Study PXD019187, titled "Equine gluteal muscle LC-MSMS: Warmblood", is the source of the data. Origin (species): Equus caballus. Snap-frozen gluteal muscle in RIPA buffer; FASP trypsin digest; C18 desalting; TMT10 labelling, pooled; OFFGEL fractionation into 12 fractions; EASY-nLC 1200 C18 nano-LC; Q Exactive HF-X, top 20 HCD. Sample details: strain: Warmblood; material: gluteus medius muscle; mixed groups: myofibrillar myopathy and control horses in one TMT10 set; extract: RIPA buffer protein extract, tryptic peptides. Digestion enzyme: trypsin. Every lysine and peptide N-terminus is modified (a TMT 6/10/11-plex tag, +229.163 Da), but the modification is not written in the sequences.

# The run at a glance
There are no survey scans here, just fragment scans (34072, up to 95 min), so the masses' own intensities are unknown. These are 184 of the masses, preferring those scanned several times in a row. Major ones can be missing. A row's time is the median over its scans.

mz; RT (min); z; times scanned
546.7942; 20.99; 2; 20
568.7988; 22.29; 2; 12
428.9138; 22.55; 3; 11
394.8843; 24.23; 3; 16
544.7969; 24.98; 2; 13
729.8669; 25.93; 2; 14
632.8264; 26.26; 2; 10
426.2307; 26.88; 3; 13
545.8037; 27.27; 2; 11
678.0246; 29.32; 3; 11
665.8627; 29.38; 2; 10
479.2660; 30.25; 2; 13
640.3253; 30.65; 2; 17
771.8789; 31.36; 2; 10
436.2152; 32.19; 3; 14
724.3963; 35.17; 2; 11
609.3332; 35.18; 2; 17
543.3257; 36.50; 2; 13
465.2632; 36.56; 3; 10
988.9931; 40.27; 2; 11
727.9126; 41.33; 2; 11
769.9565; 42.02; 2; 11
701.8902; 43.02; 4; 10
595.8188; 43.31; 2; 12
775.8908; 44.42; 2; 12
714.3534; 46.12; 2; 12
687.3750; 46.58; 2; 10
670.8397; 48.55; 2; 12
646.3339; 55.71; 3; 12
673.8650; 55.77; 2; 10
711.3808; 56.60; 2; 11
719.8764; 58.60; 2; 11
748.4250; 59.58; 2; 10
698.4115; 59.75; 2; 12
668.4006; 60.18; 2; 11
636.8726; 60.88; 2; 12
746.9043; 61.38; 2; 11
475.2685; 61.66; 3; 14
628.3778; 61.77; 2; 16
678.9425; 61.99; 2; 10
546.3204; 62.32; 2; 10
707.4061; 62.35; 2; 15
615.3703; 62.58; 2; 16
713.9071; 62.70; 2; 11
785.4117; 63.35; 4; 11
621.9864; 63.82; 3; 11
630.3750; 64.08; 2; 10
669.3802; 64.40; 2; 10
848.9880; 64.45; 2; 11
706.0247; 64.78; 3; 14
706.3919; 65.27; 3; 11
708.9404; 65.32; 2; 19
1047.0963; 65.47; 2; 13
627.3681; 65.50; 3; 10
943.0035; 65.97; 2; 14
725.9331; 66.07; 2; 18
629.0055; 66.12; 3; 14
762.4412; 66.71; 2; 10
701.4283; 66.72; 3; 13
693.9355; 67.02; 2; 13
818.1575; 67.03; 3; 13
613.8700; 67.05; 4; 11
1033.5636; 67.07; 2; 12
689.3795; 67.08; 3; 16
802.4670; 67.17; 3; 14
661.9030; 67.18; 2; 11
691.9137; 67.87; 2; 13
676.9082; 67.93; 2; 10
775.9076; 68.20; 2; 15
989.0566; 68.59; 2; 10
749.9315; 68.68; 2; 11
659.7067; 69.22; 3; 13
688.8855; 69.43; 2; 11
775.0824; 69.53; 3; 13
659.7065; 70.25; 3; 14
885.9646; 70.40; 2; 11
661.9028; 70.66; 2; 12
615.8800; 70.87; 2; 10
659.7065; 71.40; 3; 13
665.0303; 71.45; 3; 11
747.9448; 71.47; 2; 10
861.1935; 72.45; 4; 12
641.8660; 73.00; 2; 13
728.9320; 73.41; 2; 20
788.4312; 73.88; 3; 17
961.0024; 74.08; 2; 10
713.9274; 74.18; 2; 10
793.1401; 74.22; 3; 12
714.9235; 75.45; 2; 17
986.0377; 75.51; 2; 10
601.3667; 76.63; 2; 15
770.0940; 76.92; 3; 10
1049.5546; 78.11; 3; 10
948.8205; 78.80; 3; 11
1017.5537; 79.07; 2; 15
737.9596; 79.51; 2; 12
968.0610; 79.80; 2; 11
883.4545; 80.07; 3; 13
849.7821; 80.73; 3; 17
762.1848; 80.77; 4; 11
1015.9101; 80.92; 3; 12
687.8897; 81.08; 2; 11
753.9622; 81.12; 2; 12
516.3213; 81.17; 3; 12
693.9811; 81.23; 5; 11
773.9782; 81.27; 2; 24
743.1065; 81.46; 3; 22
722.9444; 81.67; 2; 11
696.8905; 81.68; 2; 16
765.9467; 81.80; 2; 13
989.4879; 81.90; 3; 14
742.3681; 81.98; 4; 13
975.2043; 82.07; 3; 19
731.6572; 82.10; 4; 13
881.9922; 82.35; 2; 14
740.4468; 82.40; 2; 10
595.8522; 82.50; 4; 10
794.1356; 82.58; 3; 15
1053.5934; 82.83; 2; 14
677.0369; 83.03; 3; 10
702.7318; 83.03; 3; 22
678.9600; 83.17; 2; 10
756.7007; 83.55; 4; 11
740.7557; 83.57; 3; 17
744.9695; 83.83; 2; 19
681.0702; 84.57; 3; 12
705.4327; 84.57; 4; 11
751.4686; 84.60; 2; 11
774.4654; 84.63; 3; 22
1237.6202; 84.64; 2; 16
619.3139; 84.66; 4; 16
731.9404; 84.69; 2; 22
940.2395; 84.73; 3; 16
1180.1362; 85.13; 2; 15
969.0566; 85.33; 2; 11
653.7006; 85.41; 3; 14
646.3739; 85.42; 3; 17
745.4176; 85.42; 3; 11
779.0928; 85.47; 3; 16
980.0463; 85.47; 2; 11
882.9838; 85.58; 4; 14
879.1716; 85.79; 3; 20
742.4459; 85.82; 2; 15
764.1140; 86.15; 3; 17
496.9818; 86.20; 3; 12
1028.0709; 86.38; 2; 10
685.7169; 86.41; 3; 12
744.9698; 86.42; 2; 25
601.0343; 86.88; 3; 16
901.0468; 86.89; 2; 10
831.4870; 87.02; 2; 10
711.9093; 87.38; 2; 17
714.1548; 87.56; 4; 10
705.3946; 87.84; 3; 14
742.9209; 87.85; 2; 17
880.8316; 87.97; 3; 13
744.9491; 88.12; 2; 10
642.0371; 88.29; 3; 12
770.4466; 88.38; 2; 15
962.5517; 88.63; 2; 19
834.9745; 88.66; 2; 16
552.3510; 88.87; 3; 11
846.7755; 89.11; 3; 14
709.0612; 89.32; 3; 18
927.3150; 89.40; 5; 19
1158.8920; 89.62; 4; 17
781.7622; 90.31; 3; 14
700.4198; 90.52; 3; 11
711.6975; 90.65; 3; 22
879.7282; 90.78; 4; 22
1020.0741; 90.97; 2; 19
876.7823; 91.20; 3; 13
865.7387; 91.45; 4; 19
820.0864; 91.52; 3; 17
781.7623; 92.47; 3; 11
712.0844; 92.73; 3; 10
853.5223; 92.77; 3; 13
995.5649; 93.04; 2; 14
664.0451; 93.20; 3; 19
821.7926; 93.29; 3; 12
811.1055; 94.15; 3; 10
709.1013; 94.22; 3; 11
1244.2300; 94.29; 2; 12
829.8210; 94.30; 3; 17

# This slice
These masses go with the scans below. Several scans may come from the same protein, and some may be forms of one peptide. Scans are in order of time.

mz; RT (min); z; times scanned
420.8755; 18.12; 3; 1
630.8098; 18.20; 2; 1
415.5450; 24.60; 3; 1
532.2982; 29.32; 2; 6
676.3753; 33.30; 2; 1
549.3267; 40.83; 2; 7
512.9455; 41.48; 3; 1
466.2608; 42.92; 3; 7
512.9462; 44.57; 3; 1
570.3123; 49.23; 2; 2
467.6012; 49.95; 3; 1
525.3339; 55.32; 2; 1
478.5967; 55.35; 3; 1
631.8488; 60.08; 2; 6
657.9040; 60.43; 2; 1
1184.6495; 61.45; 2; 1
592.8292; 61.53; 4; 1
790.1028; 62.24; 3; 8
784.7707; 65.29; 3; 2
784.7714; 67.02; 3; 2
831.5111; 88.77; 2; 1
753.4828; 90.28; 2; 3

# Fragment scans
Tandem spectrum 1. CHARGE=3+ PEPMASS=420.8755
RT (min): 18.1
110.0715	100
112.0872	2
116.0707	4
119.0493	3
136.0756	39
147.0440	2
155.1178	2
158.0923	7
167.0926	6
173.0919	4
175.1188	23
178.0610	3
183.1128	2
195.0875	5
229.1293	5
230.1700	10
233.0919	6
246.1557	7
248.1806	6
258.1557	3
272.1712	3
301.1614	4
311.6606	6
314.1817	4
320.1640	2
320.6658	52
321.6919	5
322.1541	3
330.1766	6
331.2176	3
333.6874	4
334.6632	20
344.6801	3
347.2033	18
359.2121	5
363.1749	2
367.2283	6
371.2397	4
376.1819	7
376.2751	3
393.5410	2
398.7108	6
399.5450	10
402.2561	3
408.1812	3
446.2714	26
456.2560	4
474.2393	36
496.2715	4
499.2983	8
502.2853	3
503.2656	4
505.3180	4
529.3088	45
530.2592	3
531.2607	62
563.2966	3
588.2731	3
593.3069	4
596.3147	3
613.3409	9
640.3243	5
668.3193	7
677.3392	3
Peak labels:
175.1188	y1
246.1557	y2
347.2033	y3
446.2714	y4
593.3069	y5
359.2121	b1
474.2393	b2
531.2607	b3
668.3193	b4
334.6632	b4(2+)
408.1812	b5(2+)
158.0923	y1-17
229.1293	y2-17
330.1766	y3-17
529.3088	y5-64
331.2176	a1
503.2656	a3
640.3243	a4
399.5450	precursor-64(3+)
167.0926	internal GH-28
173.0919	internal TA
195.0875	internal GH
110.0715	immonium H
112.0872	immonium R-17
230.1700	intact tag
Proposed peptides: {"EDGHM[Oxidation]VTAR": 0.99}

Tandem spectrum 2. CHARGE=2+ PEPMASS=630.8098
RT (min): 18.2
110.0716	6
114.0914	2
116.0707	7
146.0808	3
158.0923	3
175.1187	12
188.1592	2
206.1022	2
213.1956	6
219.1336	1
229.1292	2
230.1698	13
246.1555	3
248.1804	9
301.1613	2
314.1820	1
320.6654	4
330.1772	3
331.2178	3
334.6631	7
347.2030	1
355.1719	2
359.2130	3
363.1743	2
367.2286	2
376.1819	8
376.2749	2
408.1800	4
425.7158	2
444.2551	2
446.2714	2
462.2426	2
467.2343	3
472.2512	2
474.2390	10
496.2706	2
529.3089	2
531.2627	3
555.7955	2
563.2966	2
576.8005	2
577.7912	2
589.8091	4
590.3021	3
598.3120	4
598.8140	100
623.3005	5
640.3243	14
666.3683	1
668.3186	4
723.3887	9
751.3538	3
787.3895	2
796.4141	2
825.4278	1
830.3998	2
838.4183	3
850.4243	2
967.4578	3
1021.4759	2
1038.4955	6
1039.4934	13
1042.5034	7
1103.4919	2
Same neutral mass as scan 1, at another charge and at about the same time. Shared peaks include scan 1's b3, b4, b4(2+), b5(2+), y1, y2, y3 and y4.
Peak labels:
175.1187	y1
246.1555	y2
347.2030	y3
446.2714	y4
787.3895	y7
359.2130	b1
474.2390	b2
531.2627	b3
668.3186	b4
334.6631	b4(2+)
408.1800	b5(2+)
158.0923	y1-17
229.1292	y2-17
330.1772	y3-17
529.3089	y5-64
666.3683	y6-64
723.3887	y7-64
838.4183	y8-64
751.3538	b5-64
850.4243	b6-64
331.2178	a1
640.3243	a4
598.8140	precursor-64(2+)
110.0716	immonium H
230.1698	intact tag
Proposed peptides: {"EDGHM[Oxidation]VTAR": 0.99}

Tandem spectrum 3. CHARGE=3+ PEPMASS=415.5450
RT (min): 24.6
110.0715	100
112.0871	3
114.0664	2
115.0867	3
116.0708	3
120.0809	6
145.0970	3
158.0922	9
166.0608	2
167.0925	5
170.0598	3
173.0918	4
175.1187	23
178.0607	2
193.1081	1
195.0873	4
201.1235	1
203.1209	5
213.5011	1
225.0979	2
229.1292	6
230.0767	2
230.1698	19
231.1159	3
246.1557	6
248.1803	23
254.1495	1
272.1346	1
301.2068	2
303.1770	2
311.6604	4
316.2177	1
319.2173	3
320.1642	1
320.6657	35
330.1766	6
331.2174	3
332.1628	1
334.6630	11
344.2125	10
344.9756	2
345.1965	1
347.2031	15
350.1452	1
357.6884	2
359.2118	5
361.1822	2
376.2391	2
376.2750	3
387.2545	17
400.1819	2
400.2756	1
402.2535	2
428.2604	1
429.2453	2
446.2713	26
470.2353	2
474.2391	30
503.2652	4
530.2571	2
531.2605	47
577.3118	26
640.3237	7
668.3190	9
Compared with scan 1, the neutral mass is about 15.99 Da lighter. The peaks in common include scan 1's b2, b3, b4, b4(2+), y1, y2, y3 and y4. Shifted by that mass, divided by the ion's charge: scan 1's b5(2+) to 400.1819, y5 to 577.3118.
Peak labels:
175.1187	y1
246.1557	y2
347.2031	y3
446.2713	y4
577.3118	y5
357.6884	y6(2+)
359.2118	b1
474.2391	b2
531.2605	b3
668.3190	b4
334.6630	b4(2+)
400.1819	b5(2+)
158.0922	y1-17
229.1292	y2-17
330.1766	y3-17
428.2604	y4-18
429.2453	y4-17
331.2174	a1
503.2652	a3
640.3237	a4
145.0970	internal TA-28
167.0925	internal GH-28
173.0918	internal TA
195.0873	internal GH
201.1235	internal VT
203.1209	internal MV-28
231.1159	internal MV
332.1628	internal MVT
110.0715	immonium H
112.0871	immonium R-17
230.1698	intact tag
Proposed peptides: {"EDGHMVTAR": 0.99}

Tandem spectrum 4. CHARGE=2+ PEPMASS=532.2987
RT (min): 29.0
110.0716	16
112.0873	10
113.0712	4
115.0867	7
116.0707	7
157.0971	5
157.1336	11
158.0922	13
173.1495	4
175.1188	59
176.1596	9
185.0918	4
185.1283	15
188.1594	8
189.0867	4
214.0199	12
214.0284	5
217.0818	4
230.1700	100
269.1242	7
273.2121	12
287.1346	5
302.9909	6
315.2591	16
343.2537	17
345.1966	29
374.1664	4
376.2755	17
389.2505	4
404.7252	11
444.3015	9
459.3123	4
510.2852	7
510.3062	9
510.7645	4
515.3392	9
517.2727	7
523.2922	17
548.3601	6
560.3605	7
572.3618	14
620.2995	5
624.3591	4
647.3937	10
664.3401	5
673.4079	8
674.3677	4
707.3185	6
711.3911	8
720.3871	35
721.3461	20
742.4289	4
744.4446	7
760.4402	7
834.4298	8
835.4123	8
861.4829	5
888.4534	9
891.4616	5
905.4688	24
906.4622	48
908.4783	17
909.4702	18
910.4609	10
Peak labels:
175.1188	y1
620.2995	y6
721.3461	y7
343.2537	b1
444.3015	b2
515.3392	b3
572.3618	b4
673.4079	b5
760.4402	b6
158.0922	y1-17
287.1346	y2-17
374.1664	y3-17
742.4289	b6-18
315.2591	a1
523.2922	precursor-18(2+)
112.0873	immonium R-17
230.1700	intact tag
Proposed peptides: {"ITAGTSER": 0.99}

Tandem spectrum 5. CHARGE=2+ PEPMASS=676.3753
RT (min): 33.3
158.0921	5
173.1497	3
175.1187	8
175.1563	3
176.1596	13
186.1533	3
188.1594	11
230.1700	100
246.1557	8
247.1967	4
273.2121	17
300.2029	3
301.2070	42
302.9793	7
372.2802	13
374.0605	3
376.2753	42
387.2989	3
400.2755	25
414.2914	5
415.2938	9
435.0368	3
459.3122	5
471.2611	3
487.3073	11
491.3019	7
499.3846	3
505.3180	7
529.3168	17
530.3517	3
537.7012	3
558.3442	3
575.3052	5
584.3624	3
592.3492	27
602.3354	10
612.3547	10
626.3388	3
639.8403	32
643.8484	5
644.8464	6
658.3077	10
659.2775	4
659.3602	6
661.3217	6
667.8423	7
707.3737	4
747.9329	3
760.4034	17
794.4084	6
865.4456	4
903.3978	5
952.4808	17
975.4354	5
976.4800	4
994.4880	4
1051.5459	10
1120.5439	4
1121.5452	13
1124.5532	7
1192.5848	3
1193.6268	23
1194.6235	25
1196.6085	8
Peak labels:
376.2753	y1
505.3180	y2
592.3492	y3
707.3737	y4
794.4084	y5
865.4456	y6
952.4808	y7
1051.5459	y8
301.2070	b1
400.2755	b2
487.3073	b3
558.3442	b4
760.4034	b6
976.4800	b8
273.2121	a1
372.2802	a2
459.3122	a3
530.3517	a4
230.1700	intact tag
Proposed peptides: {"AVSASDSEK": 0.99}

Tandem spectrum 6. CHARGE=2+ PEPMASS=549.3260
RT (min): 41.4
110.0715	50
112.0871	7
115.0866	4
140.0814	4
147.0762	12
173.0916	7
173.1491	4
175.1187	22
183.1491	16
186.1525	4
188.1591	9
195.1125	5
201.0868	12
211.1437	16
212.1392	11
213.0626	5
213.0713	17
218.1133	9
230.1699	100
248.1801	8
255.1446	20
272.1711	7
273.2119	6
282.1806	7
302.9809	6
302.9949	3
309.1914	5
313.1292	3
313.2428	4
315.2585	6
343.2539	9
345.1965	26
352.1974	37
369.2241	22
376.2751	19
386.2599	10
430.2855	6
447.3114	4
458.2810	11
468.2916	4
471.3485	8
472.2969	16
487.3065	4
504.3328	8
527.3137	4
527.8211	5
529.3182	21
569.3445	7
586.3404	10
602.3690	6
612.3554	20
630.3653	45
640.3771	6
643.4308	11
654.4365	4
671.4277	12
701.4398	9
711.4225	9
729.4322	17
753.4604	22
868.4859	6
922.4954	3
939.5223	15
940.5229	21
Peak labels:
175.1187	y1
272.1711	y2
369.2241	y3
468.2916	y4
569.3445	y5
640.3771	y6
753.4604	y7
345.1965	b1
458.2810	b2
529.3182	b3
630.3653	b4
729.4322	b5
255.1446	y2-17
352.1974	y3-17
612.3554	b4-18
711.4225	b5-18
430.2855	a2
602.3690	a4
701.4398	a5
112.0871	immonium R-17
230.1699	intact tag
Proposed peptides: {"DLATVPPR": 0.99}

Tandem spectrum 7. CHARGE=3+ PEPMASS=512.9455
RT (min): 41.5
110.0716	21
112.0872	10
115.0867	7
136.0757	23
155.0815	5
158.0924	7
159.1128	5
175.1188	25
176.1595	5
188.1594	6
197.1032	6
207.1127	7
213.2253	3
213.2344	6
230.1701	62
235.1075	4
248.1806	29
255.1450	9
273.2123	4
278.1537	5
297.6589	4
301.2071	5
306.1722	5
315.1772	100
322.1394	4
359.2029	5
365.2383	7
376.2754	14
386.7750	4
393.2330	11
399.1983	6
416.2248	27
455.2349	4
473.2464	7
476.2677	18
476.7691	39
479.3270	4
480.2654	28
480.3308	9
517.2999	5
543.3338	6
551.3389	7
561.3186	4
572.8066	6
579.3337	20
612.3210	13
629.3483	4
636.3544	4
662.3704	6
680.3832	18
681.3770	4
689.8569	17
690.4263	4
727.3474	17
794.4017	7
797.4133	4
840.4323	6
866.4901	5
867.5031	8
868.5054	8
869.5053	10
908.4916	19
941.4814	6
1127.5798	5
Peak labels:
175.1188	y1
359.2029	y3
416.2248	y4
629.3483	y6
315.1772	y6(2+)
572.8066	y11(2+)
393.2330	b1
480.2654	b2
579.3337	b3
680.3832	b4
908.4916	b6
158.0924	y1-17
399.1983	y4-17
278.1537	y5-17(2+)
612.3210	y6-17
306.1722	y6-18(2+)
727.3474	y7-17
840.4323	y8-17
941.4814	y9-17
1127.5798	y11-17
662.3704	b4-18
365.2383	a1
551.3389	a3
155.0815	internal GP
112.0872	immonium R-17
136.0757	immonium Y
230.1701	intact tag
Proposed peptides: {"YSVTLDGRGPSR": 0.99}

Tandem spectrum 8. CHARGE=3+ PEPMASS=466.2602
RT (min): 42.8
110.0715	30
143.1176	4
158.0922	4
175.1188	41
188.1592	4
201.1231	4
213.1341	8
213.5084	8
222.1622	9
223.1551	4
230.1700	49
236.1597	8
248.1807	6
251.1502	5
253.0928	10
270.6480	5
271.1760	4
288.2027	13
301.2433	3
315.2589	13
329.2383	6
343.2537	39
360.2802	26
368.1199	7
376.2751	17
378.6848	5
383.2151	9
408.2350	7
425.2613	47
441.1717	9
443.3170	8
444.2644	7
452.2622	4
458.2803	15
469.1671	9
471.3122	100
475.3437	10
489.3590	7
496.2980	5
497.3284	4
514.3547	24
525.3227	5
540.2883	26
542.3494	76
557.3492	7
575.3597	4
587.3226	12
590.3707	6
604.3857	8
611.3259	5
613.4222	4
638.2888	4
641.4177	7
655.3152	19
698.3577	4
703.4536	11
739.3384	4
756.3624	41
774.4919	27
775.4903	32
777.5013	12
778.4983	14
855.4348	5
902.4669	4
Peak labels:
175.1188	y1
288.2027	y2
425.2613	y3
213.1341	y3(2+)
540.2883	y4
270.6480	y4(2+)
655.3152	y5
756.3624	y6
378.6848	y6(2+)
855.4348	y7
343.2537	b1
471.3122	b2
542.3494	b3
641.4177	b4
158.0922	y1-17
271.1760	y2-17
408.2350	y3-17
638.2888	y5-17
739.3384	y6-17
525.3227	b3-17
315.2589	a1
443.3170	a2
514.3547	a3
613.4222	a4
201.1231	internal VT
223.1551	internal HI-28
251.1502	internal HI
253.0928	internal DH
368.1199	internal DDH
469.1671	internal TDDH
110.0715	immonium H
230.1700	intact tag
Proposed peptides: {"LQAVTDDHIR": 0.99}

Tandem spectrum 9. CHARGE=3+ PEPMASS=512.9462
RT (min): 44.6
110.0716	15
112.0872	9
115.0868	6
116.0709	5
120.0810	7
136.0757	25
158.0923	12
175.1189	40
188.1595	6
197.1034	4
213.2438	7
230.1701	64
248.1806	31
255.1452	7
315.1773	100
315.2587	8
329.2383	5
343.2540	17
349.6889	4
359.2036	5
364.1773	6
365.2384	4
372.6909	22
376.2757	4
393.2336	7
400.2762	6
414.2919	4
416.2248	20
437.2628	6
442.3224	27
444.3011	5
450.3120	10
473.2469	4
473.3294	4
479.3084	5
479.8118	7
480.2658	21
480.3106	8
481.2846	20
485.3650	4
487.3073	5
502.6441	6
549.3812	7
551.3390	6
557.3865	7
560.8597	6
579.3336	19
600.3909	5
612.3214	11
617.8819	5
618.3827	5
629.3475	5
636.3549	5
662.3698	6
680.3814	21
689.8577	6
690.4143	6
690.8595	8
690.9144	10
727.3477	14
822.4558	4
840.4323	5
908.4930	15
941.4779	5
The same precursor as scan 7, but 3 min later. Shared peaks include scan 7's b3, b4, b6, y1, y3, y4, y6 and y6(2+).
Peak labels:
175.1189	y1
359.2036	y3
416.2248	y4
629.3475	y6
315.1773	y6(2+)
372.6909	y7(2+)
393.2336	b1
480.2658	b2
579.3336	b3
680.3814	b4
908.4930	b6
158.0923	y1-17
612.3214	y6-17
727.3477	y7-17
364.1773	y7-17(2+)
840.4323	y8-17
941.4779	y9-17
662.3698	b4-18
365.2384	a1
551.3390	a3
112.0872	immonium R-17
136.0757	immonium Y
230.1701	intact tag
Proposed peptides: {"YSVTLDGRGPSR": 0.99}

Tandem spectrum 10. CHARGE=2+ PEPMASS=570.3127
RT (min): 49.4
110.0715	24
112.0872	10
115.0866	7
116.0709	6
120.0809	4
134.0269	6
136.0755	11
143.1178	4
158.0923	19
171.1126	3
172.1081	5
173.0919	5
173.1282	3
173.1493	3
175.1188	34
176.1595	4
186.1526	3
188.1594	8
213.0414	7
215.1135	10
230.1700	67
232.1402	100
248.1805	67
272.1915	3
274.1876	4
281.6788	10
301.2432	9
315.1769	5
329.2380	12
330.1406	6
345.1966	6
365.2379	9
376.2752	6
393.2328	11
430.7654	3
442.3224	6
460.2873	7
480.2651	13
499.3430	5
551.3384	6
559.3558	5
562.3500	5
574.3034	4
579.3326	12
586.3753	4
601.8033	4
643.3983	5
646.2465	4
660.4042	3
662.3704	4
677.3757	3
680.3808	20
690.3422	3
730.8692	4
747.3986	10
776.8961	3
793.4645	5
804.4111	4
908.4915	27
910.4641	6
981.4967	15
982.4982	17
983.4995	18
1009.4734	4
Against scan 7, the neutral mass is about 397.20 Da lighter. The peaks in common include that scan's b1, b2, b3, b4, b6 and y1. Moved by the same mass: that scan's y6 to 232.1402 (y2 here).
Peak labels:
175.1188	y1
232.1402	y2
747.3986	y7
393.2328	b1
480.2651	b2
579.3326	b3
680.3808	b4
793.4645	b5
908.4915	b6
158.0923	y1-17
215.1135	y2-17
330.1406	y3-17
662.3704	b4-18
365.2379	a1
551.3384	a3
112.0872	immonium R-17
136.0755	immonium Y
230.1700	intact tag
Proposed peptides: {"YSVTLDGR": 0.99}

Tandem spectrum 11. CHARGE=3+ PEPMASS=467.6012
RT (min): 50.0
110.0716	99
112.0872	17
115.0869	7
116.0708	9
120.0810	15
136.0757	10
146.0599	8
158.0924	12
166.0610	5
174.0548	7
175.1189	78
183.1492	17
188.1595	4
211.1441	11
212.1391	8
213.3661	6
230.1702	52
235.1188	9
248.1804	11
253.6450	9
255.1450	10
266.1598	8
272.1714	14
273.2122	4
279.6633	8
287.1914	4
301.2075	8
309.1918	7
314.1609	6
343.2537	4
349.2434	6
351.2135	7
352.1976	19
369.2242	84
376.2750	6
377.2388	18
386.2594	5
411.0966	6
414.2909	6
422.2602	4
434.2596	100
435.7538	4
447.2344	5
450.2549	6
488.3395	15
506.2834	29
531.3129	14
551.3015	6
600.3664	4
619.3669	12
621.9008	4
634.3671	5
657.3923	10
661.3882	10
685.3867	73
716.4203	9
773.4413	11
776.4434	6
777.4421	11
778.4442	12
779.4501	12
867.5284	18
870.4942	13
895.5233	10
Peak labels:
175.1189	y1
272.1714	y2
369.2242	y3
506.2834	y4
253.6450	y4(2+)
619.3669	y5
716.4203	y6
773.4413	y7
870.4942	y8
435.7538	y8(2+)
377.2388	b1
434.2596	b2
531.3129	b3
685.3867	b5
895.5233	b7
158.0924	y1-17
255.1450	y2-17
351.2135	y3-18
352.1976	y3-17
349.2434	a1
657.3923	a5
867.5284	a7
183.1492	internal PL-28
211.1441	internal PL
235.1188	internal HP
110.0716	immonium H
112.0872	immonium R-17
120.0810	immonium F
230.1702	intact tag
Proposed peptides: {"FGPPGPLHPPR": 0.99}

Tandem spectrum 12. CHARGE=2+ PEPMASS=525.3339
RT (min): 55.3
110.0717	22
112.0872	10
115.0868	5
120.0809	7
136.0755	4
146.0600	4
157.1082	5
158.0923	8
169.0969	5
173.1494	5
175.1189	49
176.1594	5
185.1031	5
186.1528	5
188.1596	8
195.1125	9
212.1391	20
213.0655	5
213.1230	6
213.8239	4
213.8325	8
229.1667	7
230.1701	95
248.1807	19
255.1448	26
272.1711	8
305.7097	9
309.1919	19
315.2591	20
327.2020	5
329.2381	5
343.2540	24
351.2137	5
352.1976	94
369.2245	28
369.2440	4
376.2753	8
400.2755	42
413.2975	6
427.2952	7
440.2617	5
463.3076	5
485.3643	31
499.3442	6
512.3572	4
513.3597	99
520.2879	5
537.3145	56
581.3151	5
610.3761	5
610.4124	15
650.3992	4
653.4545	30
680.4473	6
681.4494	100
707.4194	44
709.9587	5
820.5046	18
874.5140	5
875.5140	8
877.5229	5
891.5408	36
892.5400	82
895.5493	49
Peak labels:
175.1189	y1
272.1711	y2
369.2245	y3
440.2617	y4
537.3145	y5
650.3992	y6
707.4194	y7
343.2540	b1
400.2755	b2
513.3597	b3
610.4124	b4
681.4494	b5
157.1082	y1-18
158.0923	y1-17
255.1448	y2-17
351.2137	y3-18
352.1976	y3-17
520.2879	y5-17
315.2591	a1
485.3643	a3
653.4545	a5
169.0969	internal PA
195.1125	internal PP
112.0872	immonium R-17
230.1701	intact tag
Proposed peptides: {"LGLPAPPR": 0.99}

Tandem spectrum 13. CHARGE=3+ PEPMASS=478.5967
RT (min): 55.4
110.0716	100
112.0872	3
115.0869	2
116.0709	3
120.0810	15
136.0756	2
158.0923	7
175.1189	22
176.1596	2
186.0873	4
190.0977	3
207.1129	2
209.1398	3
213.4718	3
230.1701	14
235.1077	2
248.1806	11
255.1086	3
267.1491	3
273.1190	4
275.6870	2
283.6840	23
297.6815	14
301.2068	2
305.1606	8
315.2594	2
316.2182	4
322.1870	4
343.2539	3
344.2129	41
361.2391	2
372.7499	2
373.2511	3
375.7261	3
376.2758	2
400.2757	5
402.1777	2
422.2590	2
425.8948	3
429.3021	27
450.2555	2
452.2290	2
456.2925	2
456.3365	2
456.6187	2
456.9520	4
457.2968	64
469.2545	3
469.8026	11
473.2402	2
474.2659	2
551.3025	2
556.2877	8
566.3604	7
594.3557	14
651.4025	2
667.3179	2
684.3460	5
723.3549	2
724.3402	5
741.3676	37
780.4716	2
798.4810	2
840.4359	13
Peak labels:
175.1189	y1
322.1870	y2
469.2545	y3
556.2877	y4
684.3460	y5
741.3676	y6
840.4359	y7
344.2129	b1
457.2968	b2
594.3557	b3
297.6815	b3(2+)
375.7261	b5(2+)
158.0923	y1-17
305.1606	y2-17
452.2290	y3-17
667.3179	y5-17
723.3549	y6-18
724.3402	y6-17
474.2659	b7-18(2+)
316.2182	a1
429.3021	a2
566.3604	a3
186.0873	internal GQ
207.1129	internal SF-28
235.1077	internal SF
255.1086	internal GQS-18
273.1190	internal GQS
110.0716	immonium H
112.0872	immonium R-17
120.0810	immonium F
230.1701	intact tag
Proposed peptides: {"NIHVGQSFFR": 0.99}

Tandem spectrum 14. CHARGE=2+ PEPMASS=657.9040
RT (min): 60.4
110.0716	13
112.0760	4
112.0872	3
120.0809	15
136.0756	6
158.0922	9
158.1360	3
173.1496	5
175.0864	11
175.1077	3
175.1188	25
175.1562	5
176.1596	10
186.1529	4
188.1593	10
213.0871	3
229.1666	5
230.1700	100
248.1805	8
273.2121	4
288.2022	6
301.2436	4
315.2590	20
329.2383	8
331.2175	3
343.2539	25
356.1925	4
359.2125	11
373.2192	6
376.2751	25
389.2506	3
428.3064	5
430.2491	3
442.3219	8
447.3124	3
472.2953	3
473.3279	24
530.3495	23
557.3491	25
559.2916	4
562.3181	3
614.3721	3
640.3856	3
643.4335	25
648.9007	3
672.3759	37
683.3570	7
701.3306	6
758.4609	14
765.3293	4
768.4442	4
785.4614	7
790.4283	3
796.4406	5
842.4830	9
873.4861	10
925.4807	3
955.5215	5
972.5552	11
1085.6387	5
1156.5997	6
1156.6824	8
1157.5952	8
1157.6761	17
Peak labels:
376.2751	y1
473.3279	y2
530.3495	y3
643.4335	y4
758.4609	y5
873.4861	y6
972.5552	y7
343.2539	b1
442.3219	b2
557.3491	b3
672.3759	b4
785.4614	b5
842.4830	b6
955.5215	y7-17
315.2590	a1
648.9007	precursor-18(2+)
230.1700	intact tag
Proposed peptides: {"IVDDLGPK": 0.99}

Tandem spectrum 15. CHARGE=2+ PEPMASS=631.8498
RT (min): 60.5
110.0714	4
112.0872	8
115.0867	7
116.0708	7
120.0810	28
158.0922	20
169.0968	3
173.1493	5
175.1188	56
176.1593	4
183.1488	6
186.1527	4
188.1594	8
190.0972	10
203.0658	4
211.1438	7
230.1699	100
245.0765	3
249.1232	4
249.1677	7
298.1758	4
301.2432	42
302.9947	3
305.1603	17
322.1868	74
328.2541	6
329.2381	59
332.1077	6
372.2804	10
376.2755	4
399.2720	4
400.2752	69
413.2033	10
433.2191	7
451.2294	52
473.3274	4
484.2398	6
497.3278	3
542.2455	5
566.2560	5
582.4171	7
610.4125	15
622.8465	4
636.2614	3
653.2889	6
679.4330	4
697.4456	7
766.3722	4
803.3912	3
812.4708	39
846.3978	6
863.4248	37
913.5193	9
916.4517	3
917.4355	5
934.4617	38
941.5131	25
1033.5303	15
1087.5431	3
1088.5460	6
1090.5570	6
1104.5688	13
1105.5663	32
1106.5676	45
Peak labels:
175.1188	y1
322.1868	y2
451.2294	y3
566.2560	y4
653.2889	y5
766.3722	y6
863.4248	y7
934.4617	y8
329.2381	b1
400.2752	b2
497.3278	b3
610.4125	b4
697.4456	b5
812.4708	b6
941.5131	b7
158.0922	y1-17
305.1603	y2-17
433.2191	y3-18
636.2614	y5-17
846.3978	y7-17
916.4517	y8-18
917.4355	y8-17
679.4330	b5-18
301.2432	a1
372.2804	a2
582.4171	a4
913.5193	a7
622.8465	precursor-18(2+)
169.0968	internal AP
183.1488	internal PL-28
203.0658	internal SD
211.1438	internal PL
245.0765	internal DE
298.1758	internal PLS
332.1077	internal SDE
413.2033	internal PLSD
542.2455	internal PLSDE
112.0872	immonium R-17
120.0810	immonium F
230.1699	intact tag
Proposed peptides: {"VAPLSDEFR": 0.99}

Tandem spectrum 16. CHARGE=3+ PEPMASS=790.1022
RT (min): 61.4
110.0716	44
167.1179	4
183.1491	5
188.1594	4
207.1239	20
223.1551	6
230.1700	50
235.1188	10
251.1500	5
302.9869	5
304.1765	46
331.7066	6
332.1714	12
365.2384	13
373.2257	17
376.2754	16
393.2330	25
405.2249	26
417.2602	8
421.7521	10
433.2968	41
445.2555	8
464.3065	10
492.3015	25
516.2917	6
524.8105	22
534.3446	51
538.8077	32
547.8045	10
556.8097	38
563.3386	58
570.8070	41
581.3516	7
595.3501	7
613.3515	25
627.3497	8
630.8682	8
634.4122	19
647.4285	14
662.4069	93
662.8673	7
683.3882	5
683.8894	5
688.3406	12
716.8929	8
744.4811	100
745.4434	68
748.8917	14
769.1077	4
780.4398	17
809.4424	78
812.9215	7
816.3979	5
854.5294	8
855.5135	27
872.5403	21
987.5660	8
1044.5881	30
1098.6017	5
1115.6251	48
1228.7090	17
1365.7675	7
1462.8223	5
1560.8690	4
Peak labels:
376.2754	y1
433.2968	y2
534.3446	y3
647.4285	y4
744.4811	y5
872.5403	y6
987.5660	y7
1044.5881	y8
1115.6251	y9
1228.7090	y10
1365.7675	y11
683.3882	y11(2+)
1462.8223	y12
780.4398	y13(2+)
393.2330	b1
492.3015	b2
563.3386	b3
662.4069	b4
809.4424	b5
570.8070	b8(2+)
627.3497	b9(2+)
662.8673	b10(2+)
748.8917	b12(2+)
812.9215	b13(2+)
854.5294	y6-18
855.5135	y6-17
1098.6017	y9-17
745.4434	b5-64
365.2384	a1
464.3065	a2
634.4122	a4
207.1239	internal PH-28
223.1551	internal HI-28
235.1188	internal PH
251.1500	internal HI
332.1714	internal PPH
445.2555	internal PPHI
516.2917	internal PPHIA
110.0716	immonium H
230.1700	intact tag
683.8894	y11(2+) M+1
Proposed peptides: {"YVAVM[Oxidation]PPHIAGDQPLTGK": 0.99}

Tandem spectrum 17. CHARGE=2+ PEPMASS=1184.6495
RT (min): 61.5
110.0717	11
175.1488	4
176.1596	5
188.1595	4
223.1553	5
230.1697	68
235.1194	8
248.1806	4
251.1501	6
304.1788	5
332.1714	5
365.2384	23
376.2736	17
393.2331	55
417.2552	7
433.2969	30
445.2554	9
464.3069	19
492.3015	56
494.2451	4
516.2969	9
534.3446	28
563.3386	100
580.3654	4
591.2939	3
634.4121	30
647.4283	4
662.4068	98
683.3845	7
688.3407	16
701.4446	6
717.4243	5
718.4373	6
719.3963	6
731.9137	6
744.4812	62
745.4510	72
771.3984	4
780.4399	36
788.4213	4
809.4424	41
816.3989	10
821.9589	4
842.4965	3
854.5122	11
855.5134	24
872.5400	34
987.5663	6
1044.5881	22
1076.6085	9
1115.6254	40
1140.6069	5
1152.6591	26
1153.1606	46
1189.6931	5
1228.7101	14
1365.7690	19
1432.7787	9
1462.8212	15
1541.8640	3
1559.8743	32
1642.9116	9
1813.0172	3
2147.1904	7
The same neutral mass as scan 16, in a different charge state and at about the same time. The peaks in common include scan 16's y7, y8, y9, y10, y11, y11(2+), y12 and y13(2+).
Peak labels:
376.2736	y1
433.2969	y2
534.3446	y3
647.4283	y4
744.4812	y5
872.5400	y6
987.5663	y7
1044.5881	y8
1115.6254	y9
1228.7101	y10
1365.7690	y11
683.3845	y11(2+)
1462.8212	y12
731.9137	y12(2+)
1559.8743	y13
780.4399	y13(2+)
393.2331	b1
492.3015	b2
563.3386	b3
662.4068	b4
809.4424	b5
1140.6069	b8
855.5134	y6-17
1541.8640	y13-18
1642.9116	y14-64
1813.0172	y16-64
842.4965	b6-64
1076.6085	b8-64
1189.6931	b9-64
1432.7787	b12-64
365.2384	a1
464.3069	a2
634.4121	a4
1152.6591	precursor-64(2+)
223.1553	internal HI-28
235.1194	internal PH
251.1501	internal HI
332.1714	internal PPH
445.2554	internal PPHI
110.0717	immonium H
230.1697	intact tag
1153.1606	precursor-64(2+) M+1
Proposed peptides: {"YVAVM[Oxidation]PPHIAGDQPLTGK": 0.99}

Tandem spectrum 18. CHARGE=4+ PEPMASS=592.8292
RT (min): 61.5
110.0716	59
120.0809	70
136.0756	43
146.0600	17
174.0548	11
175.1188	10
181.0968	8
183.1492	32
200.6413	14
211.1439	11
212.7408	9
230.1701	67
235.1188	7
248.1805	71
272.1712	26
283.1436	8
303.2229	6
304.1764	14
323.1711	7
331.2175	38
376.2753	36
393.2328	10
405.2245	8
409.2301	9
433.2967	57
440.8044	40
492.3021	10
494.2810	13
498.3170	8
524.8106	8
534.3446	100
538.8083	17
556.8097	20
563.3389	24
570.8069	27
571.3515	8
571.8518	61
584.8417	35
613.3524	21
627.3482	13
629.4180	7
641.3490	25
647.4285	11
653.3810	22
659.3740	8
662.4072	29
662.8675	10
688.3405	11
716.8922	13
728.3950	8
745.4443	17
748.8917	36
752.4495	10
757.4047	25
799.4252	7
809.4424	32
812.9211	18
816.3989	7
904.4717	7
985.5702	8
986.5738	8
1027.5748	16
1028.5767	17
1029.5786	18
The same neutral mass as scan 16, at another charge and at about the same time. Recurring here: that scan's b9(2+), b10(2+), b12(2+), b13(2+), y1, y2, y3 and y4.
Peak labels:
376.2753	y1
433.2967	y2
534.3446	y3
647.4285	y4
393.2328	b1
492.3021	b2
563.3389	b3
662.4072	b4
809.4424	b5
570.8069	b8(2+)
627.3482	b9(2+)
662.8675	b10(2+)
748.8917	b12(2+)
812.9211	b13(2+)
629.4180	y4-18
745.4443	b5-64
110.0716	immonium H
136.0756	immonium Y
230.1701	intact tag
Proposed peptides: {"YVAVM[Oxidation]PPHIAGDQPLTGK": 0.99}

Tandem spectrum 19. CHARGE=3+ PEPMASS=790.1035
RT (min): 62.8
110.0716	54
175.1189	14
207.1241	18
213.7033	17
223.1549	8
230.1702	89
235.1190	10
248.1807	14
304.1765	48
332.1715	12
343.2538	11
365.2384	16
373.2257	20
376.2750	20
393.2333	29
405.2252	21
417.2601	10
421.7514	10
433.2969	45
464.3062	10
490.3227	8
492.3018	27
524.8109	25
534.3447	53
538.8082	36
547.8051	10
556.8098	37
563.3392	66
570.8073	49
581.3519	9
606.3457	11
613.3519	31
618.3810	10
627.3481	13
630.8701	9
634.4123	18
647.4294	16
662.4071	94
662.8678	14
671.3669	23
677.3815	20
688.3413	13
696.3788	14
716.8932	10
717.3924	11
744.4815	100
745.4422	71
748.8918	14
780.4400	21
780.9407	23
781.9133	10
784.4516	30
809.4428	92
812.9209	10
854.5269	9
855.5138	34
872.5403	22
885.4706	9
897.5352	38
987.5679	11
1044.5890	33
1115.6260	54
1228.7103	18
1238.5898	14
Same neutral mass as scan 18, in a different charge state. Recurring here: that scan's b9(2+), b10(2+), b12(2+), b13(2+), y1, y2, y3 and y4.
Peak labels:
376.2750	y1
433.2969	y2
534.3447	y3
647.4294	y4
744.4815	y5
872.5403	y6
987.5679	y7
1044.5890	y8
1115.6260	y9
1228.7103	y10
780.4400	y13(2+)
393.2333	b1
492.3018	b2
563.3392	b3
662.4071	b4
809.4428	b5
570.8073	b8(2+)
627.3481	b9(2+)
662.8678	b10(2+)
748.8918	b12(2+)
812.9209	b13(2+)
854.5269	y6-18
855.5138	y6-17
606.3457	y10-17(2+)
745.4422	b5-64
365.2384	a1
464.3062	a2
634.4123	a4
207.1241	internal PH-28
235.1190	internal PH
332.1715	internal PPH
110.0716	immonium H
230.1702	intact tag
780.9407	y13(2+) M+1
Proposed peptides: {"YVAVM[Oxidation]PPHIAGDQPLTGK": 0.99}

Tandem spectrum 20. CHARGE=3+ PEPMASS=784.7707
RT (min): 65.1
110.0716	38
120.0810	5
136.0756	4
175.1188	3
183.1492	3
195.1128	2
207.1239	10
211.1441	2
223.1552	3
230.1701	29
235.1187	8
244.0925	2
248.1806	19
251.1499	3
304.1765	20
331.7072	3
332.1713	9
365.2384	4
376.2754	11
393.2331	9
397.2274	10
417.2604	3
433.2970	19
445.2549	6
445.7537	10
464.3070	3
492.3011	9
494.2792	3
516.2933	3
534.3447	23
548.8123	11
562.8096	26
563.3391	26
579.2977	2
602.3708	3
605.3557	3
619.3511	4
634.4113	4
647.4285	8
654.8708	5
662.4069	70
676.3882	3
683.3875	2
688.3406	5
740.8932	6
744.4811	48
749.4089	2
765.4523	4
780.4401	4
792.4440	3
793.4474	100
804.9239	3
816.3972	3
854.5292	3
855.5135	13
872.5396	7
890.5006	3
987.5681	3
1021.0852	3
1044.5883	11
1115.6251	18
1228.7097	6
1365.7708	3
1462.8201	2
Against scan 17, the neutral mass is about 15.99 Da lighter. The peaks in common include scan 17's y4, y5, y6, y8, y9, y10, y12 and y13(2+). Shifted by that mass: scan 17's b5 to 793.4474.
Peak labels:
376.2754	y1
433.2970	y2
534.3447	y3
647.4285	y4
744.4811	y5
872.5396	y6
1044.5883	y8
1115.6251	y9
1228.7097	y10
1462.8201	y12
780.4401	y13(2+)
393.2331	b1
492.3011	b2
563.3391	b3
662.4069	b4
793.4474	b5
890.5006	b6
562.8096	b8(2+)
619.3511	b9(2+)
654.8708	b10(2+)
683.3875	b11(2+)
740.8932	b12(2+)
804.9239	b13(2+)
854.5292	y6-18
855.5135	y6-17
365.2384	a1
464.3070	a2
634.4113	a4
765.4523	a5
183.1492	internal PL-28
195.1128	internal PP
207.1239	internal PH-28
211.1441	internal PL
223.1552	internal HI-28
235.1187	internal PH
244.0925	internal DQ
251.1499	internal HI
332.1713	internal PPH
445.2549	internal PPHI
516.2933	internal PPHIA
110.0716	immonium H
136.0756	immonium Y
230.1701	intact tag
Proposed peptides: {"YVAVMPPHIAGDQPLTGK": 0.99}

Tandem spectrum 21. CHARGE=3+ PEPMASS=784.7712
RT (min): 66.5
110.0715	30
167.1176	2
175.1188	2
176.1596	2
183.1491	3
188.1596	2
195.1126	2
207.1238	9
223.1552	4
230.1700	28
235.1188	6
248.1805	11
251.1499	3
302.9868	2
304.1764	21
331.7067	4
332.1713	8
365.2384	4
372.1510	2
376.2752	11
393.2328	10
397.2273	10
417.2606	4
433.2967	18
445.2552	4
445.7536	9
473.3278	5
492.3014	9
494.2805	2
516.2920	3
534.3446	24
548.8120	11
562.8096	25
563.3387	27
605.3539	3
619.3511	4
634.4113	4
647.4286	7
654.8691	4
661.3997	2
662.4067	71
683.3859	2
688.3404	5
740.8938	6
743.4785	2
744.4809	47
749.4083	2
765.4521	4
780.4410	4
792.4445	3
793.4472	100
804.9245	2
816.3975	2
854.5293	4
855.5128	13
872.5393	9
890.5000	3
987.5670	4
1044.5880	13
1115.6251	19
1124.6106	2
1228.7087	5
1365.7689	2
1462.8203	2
The same precursor as scan 20. Recurring here: that scan's y4, y5, y6, y8, y9, y10, y12 and y13(2+).
Peak labels:
376.2752	y1
433.2967	y2
534.3446	y3
647.4286	y4
744.4809	y5
872.5393	y6
1044.5880	y8
1115.6251	y9
1228.7087	y10
1462.8203	y12
780.4410	y13(2+)
393.2328	b1
492.3014	b2
563.3387	b3
662.4067	b4
793.4472	b5
890.5000	b6
1124.6106	b8
562.8096	b8(2+)
619.3511	b9(2+)
654.8691	b10(2+)
683.3859	b11(2+)
740.8938	b12(2+)
804.9245	b13(2+)
854.5293	y6-18
855.5128	y6-17
365.2384	a1
634.4113	a4
765.4521	a5
167.1176	internal PP-28
195.1126	internal PP
207.1238	internal PH-28
223.1552	internal HI-28
235.1188	internal PH
251.1499	internal HI
332.1713	internal PPH
372.1510	internal AGDQ
445.2552	internal PPHI
516.2920	internal PPHIA
110.0715	immonium H
230.1700	intact tag
Proposed peptides: {"YVAVMPPHIAGDQPLTGK": 0.99}

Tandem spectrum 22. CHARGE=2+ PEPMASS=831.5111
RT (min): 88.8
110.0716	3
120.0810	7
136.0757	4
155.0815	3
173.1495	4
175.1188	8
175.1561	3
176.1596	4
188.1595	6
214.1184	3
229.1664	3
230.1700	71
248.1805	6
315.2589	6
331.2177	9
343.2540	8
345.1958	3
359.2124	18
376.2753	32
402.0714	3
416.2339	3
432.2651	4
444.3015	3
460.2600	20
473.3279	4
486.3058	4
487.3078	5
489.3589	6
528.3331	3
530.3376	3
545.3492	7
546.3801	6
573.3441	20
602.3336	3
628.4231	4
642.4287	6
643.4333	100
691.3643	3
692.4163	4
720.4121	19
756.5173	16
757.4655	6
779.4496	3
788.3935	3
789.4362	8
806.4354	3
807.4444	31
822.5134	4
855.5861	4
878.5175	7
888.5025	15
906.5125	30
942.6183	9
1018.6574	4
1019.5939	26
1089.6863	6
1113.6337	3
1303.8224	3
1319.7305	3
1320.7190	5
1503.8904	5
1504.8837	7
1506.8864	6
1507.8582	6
Peak labels:
376.2753	y1
489.3589	y2
546.3801	y3
643.4333	y4
756.5173	y5
855.5861	y6
942.6183	y7
1089.6863	y8
545.3492	y8(2+)
1303.8224	y10
359.2124	b1
460.2600	b2
573.3441	b3
720.4121	b4
807.4444	b5
906.5125	b6
1019.5939	b7
789.4362	b5-18
888.5025	b6-18
331.2177	a1
432.2651	a2
692.4163	a4
779.4496	a5
878.5175	a6
822.5134	precursor-18(2+)
155.0815	internal PG
120.0810	immonium F
230.1700	intact tag
Proposed peptides: {"ETLFSVIPGLK": 0.99}

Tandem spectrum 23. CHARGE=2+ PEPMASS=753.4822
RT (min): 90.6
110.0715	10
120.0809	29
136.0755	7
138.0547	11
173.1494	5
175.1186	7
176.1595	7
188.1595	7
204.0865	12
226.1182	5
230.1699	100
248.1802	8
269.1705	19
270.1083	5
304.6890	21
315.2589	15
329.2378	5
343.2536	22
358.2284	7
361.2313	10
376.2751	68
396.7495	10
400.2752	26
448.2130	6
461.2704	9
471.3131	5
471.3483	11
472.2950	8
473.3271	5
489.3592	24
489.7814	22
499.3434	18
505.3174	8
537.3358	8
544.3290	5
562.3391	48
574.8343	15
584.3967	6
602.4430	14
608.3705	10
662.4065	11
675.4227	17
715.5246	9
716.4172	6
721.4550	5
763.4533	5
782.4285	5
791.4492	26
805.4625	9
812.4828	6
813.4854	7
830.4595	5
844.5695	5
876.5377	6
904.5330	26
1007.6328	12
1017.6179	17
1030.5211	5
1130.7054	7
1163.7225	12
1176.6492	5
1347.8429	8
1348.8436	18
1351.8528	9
Peak labels:
376.2751	y1
489.3592	y2
602.4430	y3
715.5246	y4
844.5695	y5
1007.6328	y6
1163.7225	y8
343.2536	b1
400.2752	b2
499.3434	b3
662.4065	b4
791.4492	b5
904.5330	b6
1017.6179	b7
1130.7054	b8
315.2589	a1
471.3483	a3
763.4533	a5
876.5377	a6
136.0755	immonium Y
230.1699	intact tag
Proposed peptides: {"LGVYELLLK": 0.99}

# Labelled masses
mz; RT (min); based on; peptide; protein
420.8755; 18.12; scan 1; EDGHM[Oxidation]VTAR; MTARC2
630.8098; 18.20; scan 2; EDGHM[Oxidation]VTAR; MTARC2
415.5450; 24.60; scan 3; EDGHMVTAR; MTARC2
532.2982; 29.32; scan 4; ITAGTSER; ITIH4
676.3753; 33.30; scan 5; AVSASDSEK; ITIH4
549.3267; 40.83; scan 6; DLATVPPR; BLVRB
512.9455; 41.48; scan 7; YSVTLDGRGPSR; BLVRB
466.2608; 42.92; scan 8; LQAVTDDHIR; BLVRB
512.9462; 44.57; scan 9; YSVTLDGRGPSR; BLVRB
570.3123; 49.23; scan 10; YSVTLDGR; BLVRB
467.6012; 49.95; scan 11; FGPPGPLHPPR; ITIH4
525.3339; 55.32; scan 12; LGLPAPPR; MTARC2
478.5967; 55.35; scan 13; NIHVGQSFFR; ITIH4
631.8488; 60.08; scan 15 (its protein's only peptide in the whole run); VAPLSDEFR; APOA1 (rests on one peptide)
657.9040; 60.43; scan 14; IVDDLGPK; ITIH4
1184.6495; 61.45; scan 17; YVAVM[Oxidation]PPHIAGDQPLTGK; BLVRB
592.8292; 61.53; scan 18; YVAVM[Oxidation]PPHIAGDQPLTGK; BLVRB
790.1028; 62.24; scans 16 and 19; YVAVM[Oxidation]PPHIAGDQPLTGK; BLVRB
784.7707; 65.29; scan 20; YVAVMPPHIAGDQPLTGK; BLVRB
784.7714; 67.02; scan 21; YVAVMPPHIAGDQPLTGK; BLVRB
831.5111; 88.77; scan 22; ETLFSVIPGLK; ITIH4
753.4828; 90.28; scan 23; LGVYELLLK; ITIH4

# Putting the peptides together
- Scans 1, 2, 3 and 12: 2 peptides of Mitochondrial amidoxime reducing component 2 (MTARC2, F7BNX8). These scans cover residues 12-19 and 98-106 of its 336 residues.
- Scans 4, 5, 11, 13, 14, 22 and 23: 7 peptides of Inter-alpha-trypsin inhibitor heavy chain 4 (ITIH4, A0A3Q2H3F6). These scans cover residues 230-238, 376-383, 636-644, 693-702, 713-720, 728-738 and 870-880 of its 984 residues.
- Scans 6, 7, 8, 9, 10, 16, 17, 18, 19, 20 and 21: 5 peptides of Biliverdin reductase B (BLVRB, F7D2D9). These scans cover residues 133-150 and 162-191 of its 223 residues.